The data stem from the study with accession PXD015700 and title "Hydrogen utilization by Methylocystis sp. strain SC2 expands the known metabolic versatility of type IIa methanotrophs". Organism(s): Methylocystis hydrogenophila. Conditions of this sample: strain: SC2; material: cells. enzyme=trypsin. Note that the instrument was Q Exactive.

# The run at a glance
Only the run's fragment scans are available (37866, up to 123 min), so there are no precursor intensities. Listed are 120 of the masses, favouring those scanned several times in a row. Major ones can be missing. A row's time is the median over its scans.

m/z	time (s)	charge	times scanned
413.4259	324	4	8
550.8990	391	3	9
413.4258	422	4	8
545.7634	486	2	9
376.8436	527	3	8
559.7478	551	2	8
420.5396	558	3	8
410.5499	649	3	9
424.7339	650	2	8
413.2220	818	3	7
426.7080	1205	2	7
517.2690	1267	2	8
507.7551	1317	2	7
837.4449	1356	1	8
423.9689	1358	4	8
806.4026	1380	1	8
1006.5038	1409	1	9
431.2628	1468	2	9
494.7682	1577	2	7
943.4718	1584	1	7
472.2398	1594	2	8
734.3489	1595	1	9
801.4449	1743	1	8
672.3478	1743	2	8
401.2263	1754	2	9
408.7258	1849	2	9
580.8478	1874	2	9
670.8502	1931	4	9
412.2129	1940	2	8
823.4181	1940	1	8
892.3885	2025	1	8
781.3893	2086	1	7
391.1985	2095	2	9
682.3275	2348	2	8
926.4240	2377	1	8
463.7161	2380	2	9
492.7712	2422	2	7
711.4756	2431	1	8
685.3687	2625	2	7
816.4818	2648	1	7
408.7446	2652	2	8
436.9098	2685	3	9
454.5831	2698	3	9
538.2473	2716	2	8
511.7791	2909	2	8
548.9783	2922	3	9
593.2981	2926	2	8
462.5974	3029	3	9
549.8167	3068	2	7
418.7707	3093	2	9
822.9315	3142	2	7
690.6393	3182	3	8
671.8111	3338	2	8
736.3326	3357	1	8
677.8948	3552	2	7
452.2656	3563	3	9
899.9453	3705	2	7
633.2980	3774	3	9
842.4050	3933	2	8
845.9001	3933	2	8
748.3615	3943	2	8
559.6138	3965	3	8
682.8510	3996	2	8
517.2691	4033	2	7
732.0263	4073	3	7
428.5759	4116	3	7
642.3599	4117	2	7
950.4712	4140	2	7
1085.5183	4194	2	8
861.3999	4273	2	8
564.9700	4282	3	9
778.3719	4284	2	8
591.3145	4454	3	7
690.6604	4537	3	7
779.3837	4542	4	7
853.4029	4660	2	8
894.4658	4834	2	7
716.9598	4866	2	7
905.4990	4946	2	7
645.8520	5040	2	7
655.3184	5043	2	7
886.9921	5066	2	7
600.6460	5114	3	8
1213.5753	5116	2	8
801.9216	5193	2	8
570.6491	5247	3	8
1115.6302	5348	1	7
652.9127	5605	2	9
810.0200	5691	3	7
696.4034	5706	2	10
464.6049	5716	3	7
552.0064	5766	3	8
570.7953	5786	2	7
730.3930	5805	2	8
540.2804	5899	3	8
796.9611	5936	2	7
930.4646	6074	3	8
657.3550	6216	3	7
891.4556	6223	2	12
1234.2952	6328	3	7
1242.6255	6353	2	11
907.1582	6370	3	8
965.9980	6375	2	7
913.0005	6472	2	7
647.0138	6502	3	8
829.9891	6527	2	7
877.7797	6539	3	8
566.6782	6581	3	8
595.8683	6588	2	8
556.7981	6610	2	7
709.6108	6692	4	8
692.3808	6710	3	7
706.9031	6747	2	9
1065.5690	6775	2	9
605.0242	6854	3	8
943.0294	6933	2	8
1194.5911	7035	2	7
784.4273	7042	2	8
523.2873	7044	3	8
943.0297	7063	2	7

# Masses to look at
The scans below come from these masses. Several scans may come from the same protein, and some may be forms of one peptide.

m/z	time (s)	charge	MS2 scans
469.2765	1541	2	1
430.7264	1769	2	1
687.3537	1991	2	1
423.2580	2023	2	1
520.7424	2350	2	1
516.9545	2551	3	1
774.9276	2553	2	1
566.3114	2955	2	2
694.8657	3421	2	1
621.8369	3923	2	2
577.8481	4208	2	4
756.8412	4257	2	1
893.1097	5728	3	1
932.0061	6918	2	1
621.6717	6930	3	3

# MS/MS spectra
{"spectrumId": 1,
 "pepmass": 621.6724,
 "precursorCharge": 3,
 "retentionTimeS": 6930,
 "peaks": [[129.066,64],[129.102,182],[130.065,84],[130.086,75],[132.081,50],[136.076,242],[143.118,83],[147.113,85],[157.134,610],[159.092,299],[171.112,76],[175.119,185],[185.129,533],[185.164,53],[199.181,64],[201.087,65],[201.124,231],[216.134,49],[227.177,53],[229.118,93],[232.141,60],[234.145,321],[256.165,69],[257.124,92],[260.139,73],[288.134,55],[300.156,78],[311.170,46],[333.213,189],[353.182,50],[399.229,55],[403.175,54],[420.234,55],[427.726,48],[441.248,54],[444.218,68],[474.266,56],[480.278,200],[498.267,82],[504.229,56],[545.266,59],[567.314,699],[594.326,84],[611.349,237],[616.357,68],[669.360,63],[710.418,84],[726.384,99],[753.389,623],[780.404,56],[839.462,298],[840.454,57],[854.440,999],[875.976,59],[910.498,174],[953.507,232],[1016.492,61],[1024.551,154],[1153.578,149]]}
Matched peaks:
  147.113 y(1) +K
  234.145 y(2) +S
  333.213 y(3) +V
  480.278 y(4) +F
  567.314 y(5) +S
  753.389 y(6) +W
  854.440 y(7) +T
  427.726 y(7)^2
  953.507 y(8) +V
  1024.551 y(9) +A
  1153.578 y(10) +E
  185.129 b(2) +AL
  256.165 b(3) +A
  441.248 b(5) +GQ
  498.267 b(6) +G
  611.349 b(7) +L
  710.418 b(8) +V
  839.462 b(9) +E
  910.498 b(10) +A
  129.102 y(1)-H2O
  130.086 y(1)-NH3
  216.134 y(2)-H2O
  594.326 b(7)-NH3
  157.134 a(2)
  129.066 int. AG
  143.118 int. GL-CO
  171.112 int. GL
  201.087 int. EA
  201.124 int. VT
  229.118 int. VE
  257.124 int. AGQ
  260.139 int. TW-CO
  288.134 int. TW
  300.156 int. VEA
  159.092 W immonium
Assignment: ALAGQGLVEAVTWSFVSK 99%
Source protein: Phenylalanine--tRNA ligase beta subunit (pheT, A0A3G8M413, Methylocystis rosea)

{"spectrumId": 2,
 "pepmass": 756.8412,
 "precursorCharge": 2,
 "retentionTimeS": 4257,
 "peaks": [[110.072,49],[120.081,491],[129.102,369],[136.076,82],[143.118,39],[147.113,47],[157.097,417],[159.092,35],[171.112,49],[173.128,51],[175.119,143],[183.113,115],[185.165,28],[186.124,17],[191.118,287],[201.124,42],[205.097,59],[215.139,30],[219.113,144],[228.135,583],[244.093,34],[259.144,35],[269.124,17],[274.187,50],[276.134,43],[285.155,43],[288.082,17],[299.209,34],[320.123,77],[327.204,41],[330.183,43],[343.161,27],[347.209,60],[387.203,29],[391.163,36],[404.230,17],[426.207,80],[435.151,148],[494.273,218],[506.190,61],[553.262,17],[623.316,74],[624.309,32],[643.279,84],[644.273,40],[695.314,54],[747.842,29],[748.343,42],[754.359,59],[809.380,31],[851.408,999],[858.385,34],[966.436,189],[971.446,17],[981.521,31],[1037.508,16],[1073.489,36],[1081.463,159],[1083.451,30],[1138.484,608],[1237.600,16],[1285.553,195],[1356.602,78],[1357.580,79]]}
Matched peaks:
  175.119 y(1) +R
  274.187 y(2) +V
  494.273 y(4) +GY
  623.316 y(5) +E
  754.359 y(6) +M
  851.408 y(7) +P
  426.207 y(7)^2
  966.436 y(8) +D
  1081.463 y(9) +D
  1138.484 y(10) +G
  1285.553 y(11) +F
  643.279 y(11)^2
  1356.602 y(12) +A
  157.097 b(2) +GV
  228.135 b(3) +A
  644.273 b(7)-H2O
  129.102 a(2)
  747.842 precursor-H2O^2
  143.118 int. VA-CO
  171.112 int. VA
  191.118 int. AF-CO
  205.097 int. FG
  219.113 int. AF
  276.134 int. AFG
  288.082 int. GDD
  320.123 int. FGD
  391.163 int. AFGD
  435.151 int. FGDD
  120.081 F immonium
  136.076 Y immonium
  748.343 precursor-H2O^2 M+1
Assignment: GVAFGDDPMEGYVR 99%
Source protein: M48 family metalloprotease (F7D13_16125, A0ABX6ELP9, Methylocystis rosea)

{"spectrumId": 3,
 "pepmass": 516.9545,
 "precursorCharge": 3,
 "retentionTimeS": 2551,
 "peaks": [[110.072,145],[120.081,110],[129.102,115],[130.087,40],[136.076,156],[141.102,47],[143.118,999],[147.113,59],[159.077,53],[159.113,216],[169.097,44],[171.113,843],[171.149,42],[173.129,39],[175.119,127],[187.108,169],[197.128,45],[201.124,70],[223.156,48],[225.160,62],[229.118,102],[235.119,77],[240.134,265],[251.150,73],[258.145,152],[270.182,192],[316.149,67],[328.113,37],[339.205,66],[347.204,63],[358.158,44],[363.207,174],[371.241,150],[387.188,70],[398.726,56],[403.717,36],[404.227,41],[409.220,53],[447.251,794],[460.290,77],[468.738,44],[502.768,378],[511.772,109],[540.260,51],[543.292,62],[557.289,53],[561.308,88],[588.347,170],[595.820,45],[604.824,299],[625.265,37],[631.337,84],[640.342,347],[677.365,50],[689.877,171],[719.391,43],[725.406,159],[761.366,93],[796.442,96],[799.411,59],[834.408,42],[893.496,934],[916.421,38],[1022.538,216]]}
Matched peaks:
  175.119 y(1) +R
  347.204 y(3) +TA
  460.290 y(4) +L
  588.347 y(5) +Q
  725.406 y(6) +H
  363.207 y(6)^2
  796.442 y(7) +A
  398.726 y(7)^2
  893.496 y(8) +P
  447.251 y(8)^2
  1022.538 y(9) +E
  511.772 y(9)^2
  561.308 y(10)^2 +V
  604.824 y(11)^2 +S
  640.342 y(12)^2 +A
  689.877 y(13)^2 +V
  171.113 b(2) +AV
  270.182 b(3) +V
  502.768 y(9)-H2O^2
  595.820 y(11)-H2O^2
  631.337 y(12)-H2O^2
  143.118 a(2)
  141.102 int. PA-CO
  159.077 int. AS
  159.113 int. SV-CO
  169.097 int. PA
  187.108 int. SV
  201.124 int. VE-CO
  229.118 int. VE
  240.134 int. VAS-H2O
  258.145 int. VAS
  316.149 int. SVE
  387.188 int. ASVE
  110.072 H immonium
Assignment: AVVASVEPAHQLTAR 99%
Source protein: Efflux RND transporter periplasmic adaptor subunit (F7D13_09725, A0ABX6EIM5, Methylocystis rosea)

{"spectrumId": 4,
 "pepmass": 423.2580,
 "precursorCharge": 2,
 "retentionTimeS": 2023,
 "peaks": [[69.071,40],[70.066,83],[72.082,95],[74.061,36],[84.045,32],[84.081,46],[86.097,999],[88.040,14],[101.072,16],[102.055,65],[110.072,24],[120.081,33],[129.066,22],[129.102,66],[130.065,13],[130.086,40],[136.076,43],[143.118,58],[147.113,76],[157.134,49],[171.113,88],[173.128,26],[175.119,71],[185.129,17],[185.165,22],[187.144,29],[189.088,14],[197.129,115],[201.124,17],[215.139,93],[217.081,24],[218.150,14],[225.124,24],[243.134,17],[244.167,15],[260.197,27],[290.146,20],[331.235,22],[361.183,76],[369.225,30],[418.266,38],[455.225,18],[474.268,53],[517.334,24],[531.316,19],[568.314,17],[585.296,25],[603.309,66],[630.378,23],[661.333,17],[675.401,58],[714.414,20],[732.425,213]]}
Matched peaks:
  147.113 y(1) +K
  260.197 y(2) +L
  331.235 y(3) +A
  418.266 y(4) +S
  517.334 y(5) +V
  675.401 y(7) +GT
  732.425 y(8) +G
  171.113 b(2) +IG
  129.102 y(1)-H2O
  130.086 y(1)-NH3
  201.124 y(4)-NH3^2
  714.414 y(8)-H2O
  568.314 b(7)-H2O
  143.118 a(2)
  157.134 int. AL-CO
  185.129 int. AL
  72.082 V immonium
  74.061 T immonium
  84.081 K-NH3 immonium
  86.097 L/I immonium
Assignment: IGGTVSALK 99%
Source protein: Efflux RND transporter periplasmic adaptor subunit (F7D13_09725, A0ABX6EIM5, Methylocystis rosea)

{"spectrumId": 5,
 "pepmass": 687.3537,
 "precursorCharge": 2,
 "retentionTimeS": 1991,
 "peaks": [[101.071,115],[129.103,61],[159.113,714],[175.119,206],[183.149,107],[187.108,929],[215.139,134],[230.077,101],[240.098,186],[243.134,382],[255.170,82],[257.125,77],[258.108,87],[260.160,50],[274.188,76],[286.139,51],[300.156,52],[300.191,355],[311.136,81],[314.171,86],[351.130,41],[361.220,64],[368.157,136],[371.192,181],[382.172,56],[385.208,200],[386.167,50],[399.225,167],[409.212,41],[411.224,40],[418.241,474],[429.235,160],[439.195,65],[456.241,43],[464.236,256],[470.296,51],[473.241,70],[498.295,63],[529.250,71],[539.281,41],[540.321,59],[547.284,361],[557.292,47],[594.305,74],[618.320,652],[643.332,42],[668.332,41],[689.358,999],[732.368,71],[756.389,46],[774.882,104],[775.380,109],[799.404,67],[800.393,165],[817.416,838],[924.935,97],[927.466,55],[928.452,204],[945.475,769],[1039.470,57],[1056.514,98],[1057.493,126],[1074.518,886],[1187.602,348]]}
Matched peaks:
  175.119 y(1) +R
  274.188 y(2) +V
  361.220 y(3) +S
  418.241 y(4) +G
  547.284 y(5) +E
  618.320 y(6) +A
  689.358 y(7) +A
  817.416 y(8) +Q
  409.212 y(8)^2
  945.475 y(9) +Q
  473.241 y(9)^2
  1074.518 y(10) +E
  1187.602 y(11) +I
  594.305 y(11)^2
  187.108 b(2) +SV
  300.191 b(3) +I
  429.235 b(4) +E
  557.292 b(5) +Q
  756.389 b(7) +QA
  799.404 y(8)-H2O
  800.393 y(8)-NH3
  927.466 y(9)-H2O
  928.452 y(9)-NH3
  464.236 y(9)-H2O^2
  1056.514 y(10)-H2O
  1057.493 y(10)-NH3
  529.250 y(10)-NH3^2
  411.224 b(4)-H2O
  539.281 b(5)-H2O
  159.113 a(2)
  215.139 int. IE-CO
  240.098 int. EQ-H2O
  243.134 int. IE
  257.125 int. QQ
  258.108 int. EQ
  368.157 int. EQQ-H2O
  371.192 int. IEQ
  386.167 int. EQQ
  101.071 Q immonium
Assignment: SVIEQQAAEGSVR 99%
Source protein: Efflux RND transporter periplasmic adaptor subunit (F7D13_09725, A0ABX6EIM5, Methylocystis rosea)

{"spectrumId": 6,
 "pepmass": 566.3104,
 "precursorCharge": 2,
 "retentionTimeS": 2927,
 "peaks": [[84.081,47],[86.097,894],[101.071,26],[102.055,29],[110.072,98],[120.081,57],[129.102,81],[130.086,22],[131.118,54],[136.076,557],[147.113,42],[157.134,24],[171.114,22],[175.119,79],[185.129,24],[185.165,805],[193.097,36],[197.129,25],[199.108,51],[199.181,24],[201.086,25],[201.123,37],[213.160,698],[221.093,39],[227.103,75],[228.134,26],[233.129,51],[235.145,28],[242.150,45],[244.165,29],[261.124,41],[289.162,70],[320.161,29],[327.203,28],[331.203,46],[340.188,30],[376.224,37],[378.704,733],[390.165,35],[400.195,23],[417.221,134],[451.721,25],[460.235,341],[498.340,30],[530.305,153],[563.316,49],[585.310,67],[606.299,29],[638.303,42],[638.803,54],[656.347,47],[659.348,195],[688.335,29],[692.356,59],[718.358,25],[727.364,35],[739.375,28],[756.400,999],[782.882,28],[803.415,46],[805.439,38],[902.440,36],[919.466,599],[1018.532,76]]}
Matched peaks:
  175.119 y(1) +R
  289.162 y(3) +GG
  417.221 y(4) +Q
  530.305 y(5) +I
  659.348 y(6) +E
  756.400 y(7) +P
  378.704 y(7)^2
  919.466 y(8) +Y
  460.235 y(8)^2
  1018.532 y(9) +V
  213.160 b(2) +IV
  376.224 b(3) +Y
  400.195 y(4)-NH3
  739.375 y(7)-NH3
  902.440 y(8)-NH3
  451.721 y(8)-NH3^2
  185.165 a(2)
  199.108 int. PE-CO
  227.103 int. PE
  233.129 int. YP-CO
  242.150 int. IQ
  261.124 int. YP
  340.188 int. PEI
  390.165 int. YPE
  86.097 L/I immonium
  101.071 Q immonium
  102.055 E immonium
  136.076 Y immonium
Assignment: IVYPEIQGGR 95%
Source protein: Efflux RND transporter periplasmic adaptor subunit (F7D13_09725, A0ABX6EIM5, Methylocystis rosea)

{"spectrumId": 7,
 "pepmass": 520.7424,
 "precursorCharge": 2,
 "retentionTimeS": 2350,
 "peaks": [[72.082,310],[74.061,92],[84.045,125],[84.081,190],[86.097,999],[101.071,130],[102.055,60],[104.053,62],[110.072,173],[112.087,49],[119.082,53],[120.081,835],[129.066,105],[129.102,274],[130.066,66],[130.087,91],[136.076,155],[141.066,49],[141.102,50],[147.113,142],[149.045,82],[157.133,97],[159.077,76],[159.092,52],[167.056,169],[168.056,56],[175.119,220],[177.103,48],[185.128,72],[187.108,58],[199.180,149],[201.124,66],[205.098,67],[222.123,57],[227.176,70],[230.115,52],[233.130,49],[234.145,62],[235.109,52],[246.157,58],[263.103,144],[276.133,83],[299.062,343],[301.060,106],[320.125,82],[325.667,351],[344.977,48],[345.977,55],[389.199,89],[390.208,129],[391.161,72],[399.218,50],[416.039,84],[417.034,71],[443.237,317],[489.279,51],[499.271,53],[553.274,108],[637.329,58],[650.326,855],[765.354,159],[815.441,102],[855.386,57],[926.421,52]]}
Matched peaks:
  175.119 y(1) +R
  390.208 y(4) +GAS
  553.274 y(5) +Y
  650.326 y(6) +P
  325.667 y(6)^2
  765.354 y(7) +D
  129.066 b(2) +AG
  276.133 b(3) +F
  391.161 b(4) +D
  101.071 a(2)
  320.125 int. GFD
  112.087 R-NH3 immonium
  120.081 F immonium
  136.076 Y immonium
Assignment: AGFDPYGASR 99%
Source protein: M48 family metalloprotease (F7D13_16125, A0ABX6ELP9, Methylocystis rosea)

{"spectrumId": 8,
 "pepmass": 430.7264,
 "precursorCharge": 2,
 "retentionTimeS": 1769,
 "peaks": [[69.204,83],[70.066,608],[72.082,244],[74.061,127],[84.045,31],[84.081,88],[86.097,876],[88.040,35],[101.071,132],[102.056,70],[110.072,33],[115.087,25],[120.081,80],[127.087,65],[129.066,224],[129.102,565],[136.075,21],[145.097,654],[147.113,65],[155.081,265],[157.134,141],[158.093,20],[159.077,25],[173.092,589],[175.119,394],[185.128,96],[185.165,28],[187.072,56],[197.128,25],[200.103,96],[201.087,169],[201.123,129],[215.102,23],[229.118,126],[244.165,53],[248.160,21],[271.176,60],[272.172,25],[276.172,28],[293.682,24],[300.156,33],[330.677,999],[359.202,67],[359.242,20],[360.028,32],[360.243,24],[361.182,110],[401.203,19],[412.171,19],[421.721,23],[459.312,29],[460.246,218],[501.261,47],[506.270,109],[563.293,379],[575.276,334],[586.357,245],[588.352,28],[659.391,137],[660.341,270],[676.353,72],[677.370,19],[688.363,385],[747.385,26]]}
Matched peaks:
  175.119 y(1) +R
  361.182 y(3) +AD
  460.246 y(4) +V
  575.276 y(5) +D
  688.363 y(6) +L
  173.092 b(2) +TA
  401.203 b(4) +LD
  158.093 y(1)-NH3
  155.081 b(2)-H2O
  74.061 a(1)
  145.097 a(2)
  421.721 precursor-H2O^2
  157.134 int. AL-CO
  159.077 int. AD-CO
  185.128 int. AL
  187.072 int. AD
  201.123 int. LD-CO
  215.102 int. DV
  229.118 int. LD
  300.156 int. ALD
  72.082 V immonium
  86.097 L/I immonium
  88.040 D immonium
Assignment: TALDVADR 98%
Source protein: Efflux RND transporter periplasmic adaptor subunit (F7D13_09725, A0ABX6EIM5, Methylocystis rosea)

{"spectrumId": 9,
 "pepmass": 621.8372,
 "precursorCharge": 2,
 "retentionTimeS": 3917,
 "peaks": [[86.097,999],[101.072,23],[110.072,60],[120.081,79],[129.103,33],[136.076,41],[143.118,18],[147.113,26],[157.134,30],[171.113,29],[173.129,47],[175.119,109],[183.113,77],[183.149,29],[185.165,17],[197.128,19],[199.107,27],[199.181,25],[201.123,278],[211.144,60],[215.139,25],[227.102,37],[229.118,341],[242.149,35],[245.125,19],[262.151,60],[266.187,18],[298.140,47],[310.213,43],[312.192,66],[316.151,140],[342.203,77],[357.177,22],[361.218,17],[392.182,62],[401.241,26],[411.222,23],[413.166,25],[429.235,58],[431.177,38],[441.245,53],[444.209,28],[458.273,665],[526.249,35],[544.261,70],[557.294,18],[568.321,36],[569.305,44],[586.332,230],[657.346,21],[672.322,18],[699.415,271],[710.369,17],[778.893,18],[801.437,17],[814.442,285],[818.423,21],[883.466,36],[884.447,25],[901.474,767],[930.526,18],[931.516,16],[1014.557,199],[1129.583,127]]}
Matched peaks:
  175.119 y(1) +R
  262.151 y(2) +S
  361.218 y(3) +V
  458.273 y(4) +P
  586.332 y(5) +Q
  699.415 y(6) +L
  814.442 y(7) +D
  901.474 y(8) +S
  1014.557 y(9) +I
  1129.583 y(10) +D
  229.118 b(2) +LD
  342.203 b(3) +I
  429.235 b(4) +S
  544.261 b(5) +D
  657.346 b(6) +L
  245.125 y(2)-NH3
  441.245 y(4)-NH3
  568.321 y(5)-H2O
  569.305 y(5)-NH3
  883.466 y(8)-H2O
  884.447 y(8)-NH3
  411.222 b(4)-H2O
  526.249 b(5)-H2O
  201.123 a(2)
  401.241 a(4)
  197.128 int. PV
  242.149 int. LQ
  298.140 int. DIS-H2O
  316.151 int. DIS
  357.177 int. DLQ
  431.177 int. DISD
  444.209 int. SDLQ
  86.097 L/I immonium
  101.072 Q immonium
Assignment: LDISDLQPVSR 99%
Source protein: Phenylalanine--tRNA ligase beta subunit (pheT, A0A3G8M413, Methylocystis rosea)

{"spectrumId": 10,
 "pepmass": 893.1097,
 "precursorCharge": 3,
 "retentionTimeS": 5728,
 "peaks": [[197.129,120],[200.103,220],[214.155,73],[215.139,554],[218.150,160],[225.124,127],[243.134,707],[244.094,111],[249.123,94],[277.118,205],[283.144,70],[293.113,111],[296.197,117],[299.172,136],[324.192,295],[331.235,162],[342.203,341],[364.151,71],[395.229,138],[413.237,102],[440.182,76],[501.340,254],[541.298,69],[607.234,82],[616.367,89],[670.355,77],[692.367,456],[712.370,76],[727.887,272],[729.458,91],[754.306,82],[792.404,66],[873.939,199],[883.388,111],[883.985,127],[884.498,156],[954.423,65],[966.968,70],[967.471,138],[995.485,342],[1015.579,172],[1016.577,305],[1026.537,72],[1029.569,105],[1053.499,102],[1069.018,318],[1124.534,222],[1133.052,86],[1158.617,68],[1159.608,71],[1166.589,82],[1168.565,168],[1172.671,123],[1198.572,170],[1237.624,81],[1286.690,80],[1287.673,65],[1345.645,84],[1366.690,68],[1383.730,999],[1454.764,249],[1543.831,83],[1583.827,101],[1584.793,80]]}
Matched peaks:
  218.150 y(2) +AK
  331.235 y(3) +L
  501.340 y(5) +GI
  616.367 y(6) +D
  729.458 y(7) +L
  1029.569 y(9) +HY
  1158.617 y(10) +E
  1383.730 y(13) +PGA
  692.367 y(13)^2
  1454.764 y(14) +A
  727.887 y(14)^2
  792.404 y(15)^2 +E
  873.939 y(16)^2 +Y
  966.968 y(18)^2 +GE
  995.485 y(19)^2 +G
  1069.018 y(20)^2 +F
  1133.052 y(21)^2 +Q
  1168.565 y(22)^2 +A
  243.134 b(2) +EL
  342.203 b(3) +V
  413.237 b(4) +A
  541.298 b(5) +Q
  1366.690 y(13)-NH3
  1124.534 y(21)-NH3^2
  225.124 b(2)-H2O
  324.192 b(3)-H2O
  395.229 b(4)-H2O
  670.355 b(6)-H2O
  215.139 a(2)
  200.103 int. AQ
  244.094 int. GGE
  293.113 int. EY
  299.172 int. VAQ
  364.151 int. YEA
  967.471 y(18)^2 M+1
Assignment: ELVAQFGGEYEAPGAEHYLDGILAK 99%
Source protein: M48 family metalloprotease (F7D13_16125, A0ABX6ELP9, Methylocystis rosea)
Probably co-isolated: FEYFGDSQVAFEAFK, 2+, precursor 892.91. Ions: b(2) 277.118, b(3) 440.182, y(6) 712.370, y(11) 1198.572, y(12) 1345.645

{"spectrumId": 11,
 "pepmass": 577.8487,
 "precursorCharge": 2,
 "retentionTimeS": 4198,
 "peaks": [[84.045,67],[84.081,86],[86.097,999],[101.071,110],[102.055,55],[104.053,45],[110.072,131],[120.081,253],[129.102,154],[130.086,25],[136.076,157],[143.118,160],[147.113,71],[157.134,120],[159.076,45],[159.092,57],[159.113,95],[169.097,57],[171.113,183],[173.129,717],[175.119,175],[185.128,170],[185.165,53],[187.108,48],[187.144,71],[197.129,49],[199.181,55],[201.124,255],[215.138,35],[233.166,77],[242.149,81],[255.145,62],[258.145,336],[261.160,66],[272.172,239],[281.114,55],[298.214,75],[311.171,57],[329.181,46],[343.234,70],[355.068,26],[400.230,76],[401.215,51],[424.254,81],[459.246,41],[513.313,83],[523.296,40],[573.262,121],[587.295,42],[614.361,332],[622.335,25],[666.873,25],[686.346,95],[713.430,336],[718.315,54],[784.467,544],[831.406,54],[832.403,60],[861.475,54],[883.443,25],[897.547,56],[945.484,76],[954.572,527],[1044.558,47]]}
Matched peaks:
  175.119 y(1) +R
  272.172 y(2) +P
  400.230 y(3) +Q
  513.313 y(4) +L
  614.361 y(5) +T
  713.430 y(6) +V
  784.467 y(7) +A
  897.547 y(8) +L
  954.572 y(9) +G
  201.124 b(2) +SI
  258.145 b(3) +G
  255.145 y(2)-NH3
  424.254 b(5)-H2O
  173.129 a(2)
  143.118 int. IG-CO
  157.134 int. LA-CO
  171.113 int. IG
  185.128 int. LA
  187.144 int. TL-CO
  197.129 int. TL-H2O
  215.138 int. TL
  242.149 int. LQ
  84.045 Q-NH3 immonium
  86.097 L/I immonium
  101.071 Q immonium
Assignment: SIGLAVTLQPR 99%
Source protein: Phenylalanine--tRNA ligase beta subunit (pheT, A0A3G8M413, Methylocystis rosea)

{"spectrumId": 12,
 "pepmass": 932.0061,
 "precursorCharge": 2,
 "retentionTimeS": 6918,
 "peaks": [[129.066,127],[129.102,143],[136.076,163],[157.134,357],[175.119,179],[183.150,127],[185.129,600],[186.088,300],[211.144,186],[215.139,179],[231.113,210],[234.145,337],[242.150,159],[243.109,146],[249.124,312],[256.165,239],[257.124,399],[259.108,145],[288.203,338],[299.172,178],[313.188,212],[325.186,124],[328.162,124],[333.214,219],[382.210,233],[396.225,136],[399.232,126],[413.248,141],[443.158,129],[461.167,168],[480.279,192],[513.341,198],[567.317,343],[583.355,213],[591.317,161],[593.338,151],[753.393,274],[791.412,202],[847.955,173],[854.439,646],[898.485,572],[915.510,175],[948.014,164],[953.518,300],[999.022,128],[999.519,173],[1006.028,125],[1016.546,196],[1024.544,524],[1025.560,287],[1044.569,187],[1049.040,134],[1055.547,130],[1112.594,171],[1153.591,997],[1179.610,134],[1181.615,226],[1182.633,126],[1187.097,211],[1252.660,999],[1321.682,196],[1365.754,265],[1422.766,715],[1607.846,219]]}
The same neutral mass as scan 1, at another charge and at about the same time. Shared peaks include that scan's y(3), y(4), y(5), y(6), y(7), y(8), y(9) and y(10).
Matched peaks:
  234.145 y(2) +SK
  333.214 y(3) +V
  480.279 y(4) +F
  567.317 y(5) +S
  753.393 y(6) +W
  854.439 y(7) +T
  953.518 y(8) +V
  1024.544 y(9) +A
  1153.591 y(10) +E
  1252.660 y(11) +V
  1365.754 y(12) +L
  1422.766 y(13) +G
  1607.846 y(15) +GQ
  185.129 b(2) +AL
  256.165 b(3) +A
  313.188 b(4) +G
  129.102 y(1)-H2O
  593.338 b(7)-H2O
  157.134 a(2)
  129.066 int. AG
  186.088 int. GQ
  242.150 int. LAG
  243.109 int. GQG
  257.124 int. AGQ
  299.172 int. QGL
Assignment: ALAGQGLVEAVTWSFVSK 99%
Source protein: Phenylalanine--tRNA ligase beta subunit (pheT, A0A3G8M413, Methylocystis rosea)

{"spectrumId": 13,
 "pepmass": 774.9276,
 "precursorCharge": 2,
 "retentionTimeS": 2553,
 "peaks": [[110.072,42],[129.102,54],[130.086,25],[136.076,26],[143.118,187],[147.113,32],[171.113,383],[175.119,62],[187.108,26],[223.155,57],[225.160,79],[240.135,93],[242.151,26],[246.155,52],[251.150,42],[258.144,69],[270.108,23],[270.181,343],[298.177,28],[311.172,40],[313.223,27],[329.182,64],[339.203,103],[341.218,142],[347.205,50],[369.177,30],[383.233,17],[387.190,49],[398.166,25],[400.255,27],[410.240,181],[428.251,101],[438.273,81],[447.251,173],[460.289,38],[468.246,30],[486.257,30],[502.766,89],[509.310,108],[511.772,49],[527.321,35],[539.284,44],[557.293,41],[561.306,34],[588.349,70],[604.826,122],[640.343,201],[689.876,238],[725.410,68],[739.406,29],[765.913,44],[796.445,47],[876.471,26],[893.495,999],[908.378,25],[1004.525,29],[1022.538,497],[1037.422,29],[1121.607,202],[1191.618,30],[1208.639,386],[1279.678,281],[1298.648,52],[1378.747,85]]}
The same neutral mass as scan 3, at another charge and at about the same time. Shared peaks include scan 3's y(8), y(8)^2, y(9), y(9)^2, y(10)^2, y(11)^2, y(12)^2 and y(13)^2.
Matched peaks:
  175.119 y(1) +R
  246.155 y(2) +A
  347.205 y(3) +T
  460.289 y(4) +L
  588.349 y(5) +Q
  725.410 y(6) +H
  796.445 y(7) +A
  893.495 y(8) +P
  447.251 y(8)^2
  1022.538 y(9) +E
  511.772 y(9)^2
  1121.607 y(10) +V
  561.306 y(10)^2
  1208.639 y(11) +S
  604.826 y(11)^2
  1279.678 y(12) +A
  640.343 y(12)^2
  1378.747 y(13) +V
  689.876 y(13)^2
  739.406 y(14)^2 +V
  171.113 b(2) +AV
  270.181 b(3) +V
  341.218 b(4) +A
  428.251 b(5) +S
  527.321 b(6) +V
  876.471 y(8)-NH3
  1004.525 y(9)-H2O
  502.766 y(9)-H2O^2
  1191.618 y(11)-NH3
  410.240 b(5)-H2O
  509.310 b(6)-H2O
  143.118 a(2)
  313.223 a(4)
  400.255 a(5)
  187.108 int. SV
  240.135 int. VAS-H2O
  242.151 int. QL
  258.144 int. VAS
  387.190 int. ASVE
  110.072 H immonium
Assignment: AVVASVEPAHQLTAR 99%
Source protein: Efflux RND transporter periplasmic adaptor subunit (F7D13_09725, A0ABX6EIM5, Methylocystis rosea)

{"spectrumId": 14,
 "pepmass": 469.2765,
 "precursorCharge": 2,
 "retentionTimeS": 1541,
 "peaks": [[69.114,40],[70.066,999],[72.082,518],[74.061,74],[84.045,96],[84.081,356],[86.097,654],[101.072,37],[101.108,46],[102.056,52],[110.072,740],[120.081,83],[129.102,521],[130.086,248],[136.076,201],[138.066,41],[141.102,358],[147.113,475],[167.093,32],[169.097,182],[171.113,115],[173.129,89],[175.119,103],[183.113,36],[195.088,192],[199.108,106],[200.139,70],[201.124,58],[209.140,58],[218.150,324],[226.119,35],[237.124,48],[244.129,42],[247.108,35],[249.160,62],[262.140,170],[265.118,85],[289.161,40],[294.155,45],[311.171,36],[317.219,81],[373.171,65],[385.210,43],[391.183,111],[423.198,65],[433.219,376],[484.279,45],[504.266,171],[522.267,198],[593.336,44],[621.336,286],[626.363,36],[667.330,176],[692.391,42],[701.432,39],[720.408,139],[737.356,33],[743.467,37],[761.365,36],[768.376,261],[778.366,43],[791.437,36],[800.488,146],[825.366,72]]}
Matched peaks:
  147.113 y(1) +K
  218.150 y(2) +A
  317.219 y(3) +V
  743.467 y(7)
  800.488 y(8) +G
  195.088 b(2) +HG
  294.155 b(3) +V
  423.198 b(4) +E
  522.267 b(5) +V
  621.336 b(6) +V
  311.171 b(6)^2
  720.408 b(7) +V
  791.437 b(8) +A
  129.102 y(1)-H2O
  130.086 y(1)-NH3
  200.139 y(2)-H2O
  201.124 y(2)-NH3
  167.093 a(2)
  593.336 a(6)
  385.210 int. GVEV
  72.082 V immonium
  84.045 E-H2O immonium
  84.081 K-NH3 immonium
  101.108 K immonium
  102.056 E immonium
  110.072 H immonium
Assignment: HGVEVVVAK 99%
Source protein: Glycolate oxidase iron-sulfur subunit (glcF, A0ABX6ELL3, Methylocystis rosea)
Probably co-isolated: APTYIEDK, 2+, precursor 468.74. Ions: b(2) 169.097, y(2) 262.140, y(3) 391.183, y(4) 504.266, y(5) 667.330, y(6) 768.376

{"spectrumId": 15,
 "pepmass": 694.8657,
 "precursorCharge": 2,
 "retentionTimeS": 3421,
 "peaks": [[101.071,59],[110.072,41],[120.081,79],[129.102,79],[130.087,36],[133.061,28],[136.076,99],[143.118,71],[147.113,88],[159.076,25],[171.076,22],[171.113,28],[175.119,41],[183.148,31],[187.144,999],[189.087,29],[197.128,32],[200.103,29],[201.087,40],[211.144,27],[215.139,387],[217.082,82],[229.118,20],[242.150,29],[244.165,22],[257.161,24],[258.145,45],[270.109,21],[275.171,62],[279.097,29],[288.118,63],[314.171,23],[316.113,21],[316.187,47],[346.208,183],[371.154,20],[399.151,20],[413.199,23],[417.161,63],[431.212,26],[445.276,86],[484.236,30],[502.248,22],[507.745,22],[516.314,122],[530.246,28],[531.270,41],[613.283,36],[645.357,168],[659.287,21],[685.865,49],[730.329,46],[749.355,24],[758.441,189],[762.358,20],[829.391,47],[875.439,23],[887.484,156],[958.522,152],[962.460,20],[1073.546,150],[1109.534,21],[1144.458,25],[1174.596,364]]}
Matched peaks:
  147.113 y(1) +K
  275.171 y(2) +Q
  346.208 y(3) +A
  445.276 y(4) +V
  516.314 y(5) +A
  645.357 y(6) +E
  758.441 y(7) +I
  887.484 y(8) +E
  958.522 y(9) +A
  1073.546 y(10) +D
  1174.596 y(11) +T
  215.139 b(2) +TL
  316.187 b(3) +T
  431.212 b(4) +D
  502.248 b(5) +A
  129.102 y(1)-H2O
  130.087 y(1)-NH3
  257.161 y(2)-H2O
  258.145 y(2)-NH3
  197.128 b(2)-H2O
  413.199 b(4)-H2O
  484.236 b(5)-H2O
  613.283 b(6)-H2O
  187.144 a(2)
  685.865 precursor-H2O^2
  143.118 int. AV-CO
  171.113 int. AV
  189.087 int. TD-CO
  200.103 int. AQ
  201.087 int. AE
  217.082 int. TD
  242.150 int. AVA
  270.109 int. TDA-H2O
  288.118 int. TDA
  314.171 int. AEI
  316.113 int. DAE
  417.161 int. TDAE
  101.071 Q immonium
Assignment: TLTDAEIEAVAQK 99%
Source protein: Phenylalanine--tRNA ligase beta subunit (pheT, A0A3G8M413, Methylocystis rosea)

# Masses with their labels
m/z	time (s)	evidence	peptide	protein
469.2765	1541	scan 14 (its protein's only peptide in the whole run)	HGVEVVVAK	glcF (rests on one peptide)
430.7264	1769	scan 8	TALDVADR	Efflux RND transporter periplasmic adaptor subunit (A0ABX6EIM5)
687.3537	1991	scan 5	SVIEQQAAEGSVR	Efflux RND transporter periplasmic adaptor subunit (A0ABX6EIM5)
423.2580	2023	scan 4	IGGTVSALK	Efflux RND transporter periplasmic adaptor subunit (A0ABX6EIM5)
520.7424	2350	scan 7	AGFDPYGASR	M48 family metalloprotease (A0ABX6ELP9)
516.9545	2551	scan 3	AVVASVEPAHQLTAR	Efflux RND transporter periplasmic adaptor subunit (A0ABX6EIM5)
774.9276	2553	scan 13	AVVASVEPAHQLTAR	Efflux RND transporter periplasmic adaptor subunit (A0ABX6EIM5)
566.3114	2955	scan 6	IVYPEIQGGR	Efflux RND transporter periplasmic adaptor subunit (A0ABX6EIM5)
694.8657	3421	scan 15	TLTDAEIEAVAQK	pheT
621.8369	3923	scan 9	LDISDLQPVSR	pheT
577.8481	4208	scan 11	SIGLAVTLQPR	pheT
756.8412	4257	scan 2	GVAFGDDPMEGYVR	M48 family metalloprotease (A0ABX6ELP9)
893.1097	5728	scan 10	ELVAQFGGEYEAPGAEHYLDGILAK	M48 family metalloprotease (A0ABX6ELP9)
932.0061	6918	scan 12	ALAGQGLVEAVTWSFVSK	pheT
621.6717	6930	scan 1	ALAGQGLVEAVTWSFVSK	pheT

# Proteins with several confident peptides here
- Scans 1, 9, 11, 12 and 15: 4 peptides of Phenylalanine--tRNA ligase beta subunit (pheT, A0A3G8M413, Methylocystis rosea). These scans cover residues 506-523, 708-718, 765-775 and 778-790 of its 805 residues.
- Scans 2, 7 and 10: 3 peptides of M48 family metalloprotease (F7D13_16125, A0ABX6ELP9, Methylocystis rosea). These scans cover residues 59-83, 207-216 and 282-295 of its 489 residues.
- Scans 3, 4, 5, 6, 8 and 13: 5 peptides of Efflux RND transporter periplasmic adaptor subunit (F7D13_09725, A0ABX6EIM5, Methylocystis rosea). These scans cover residues 38-52, 55-63, 131-138, 148-160 and 234-243 of its 325 residues.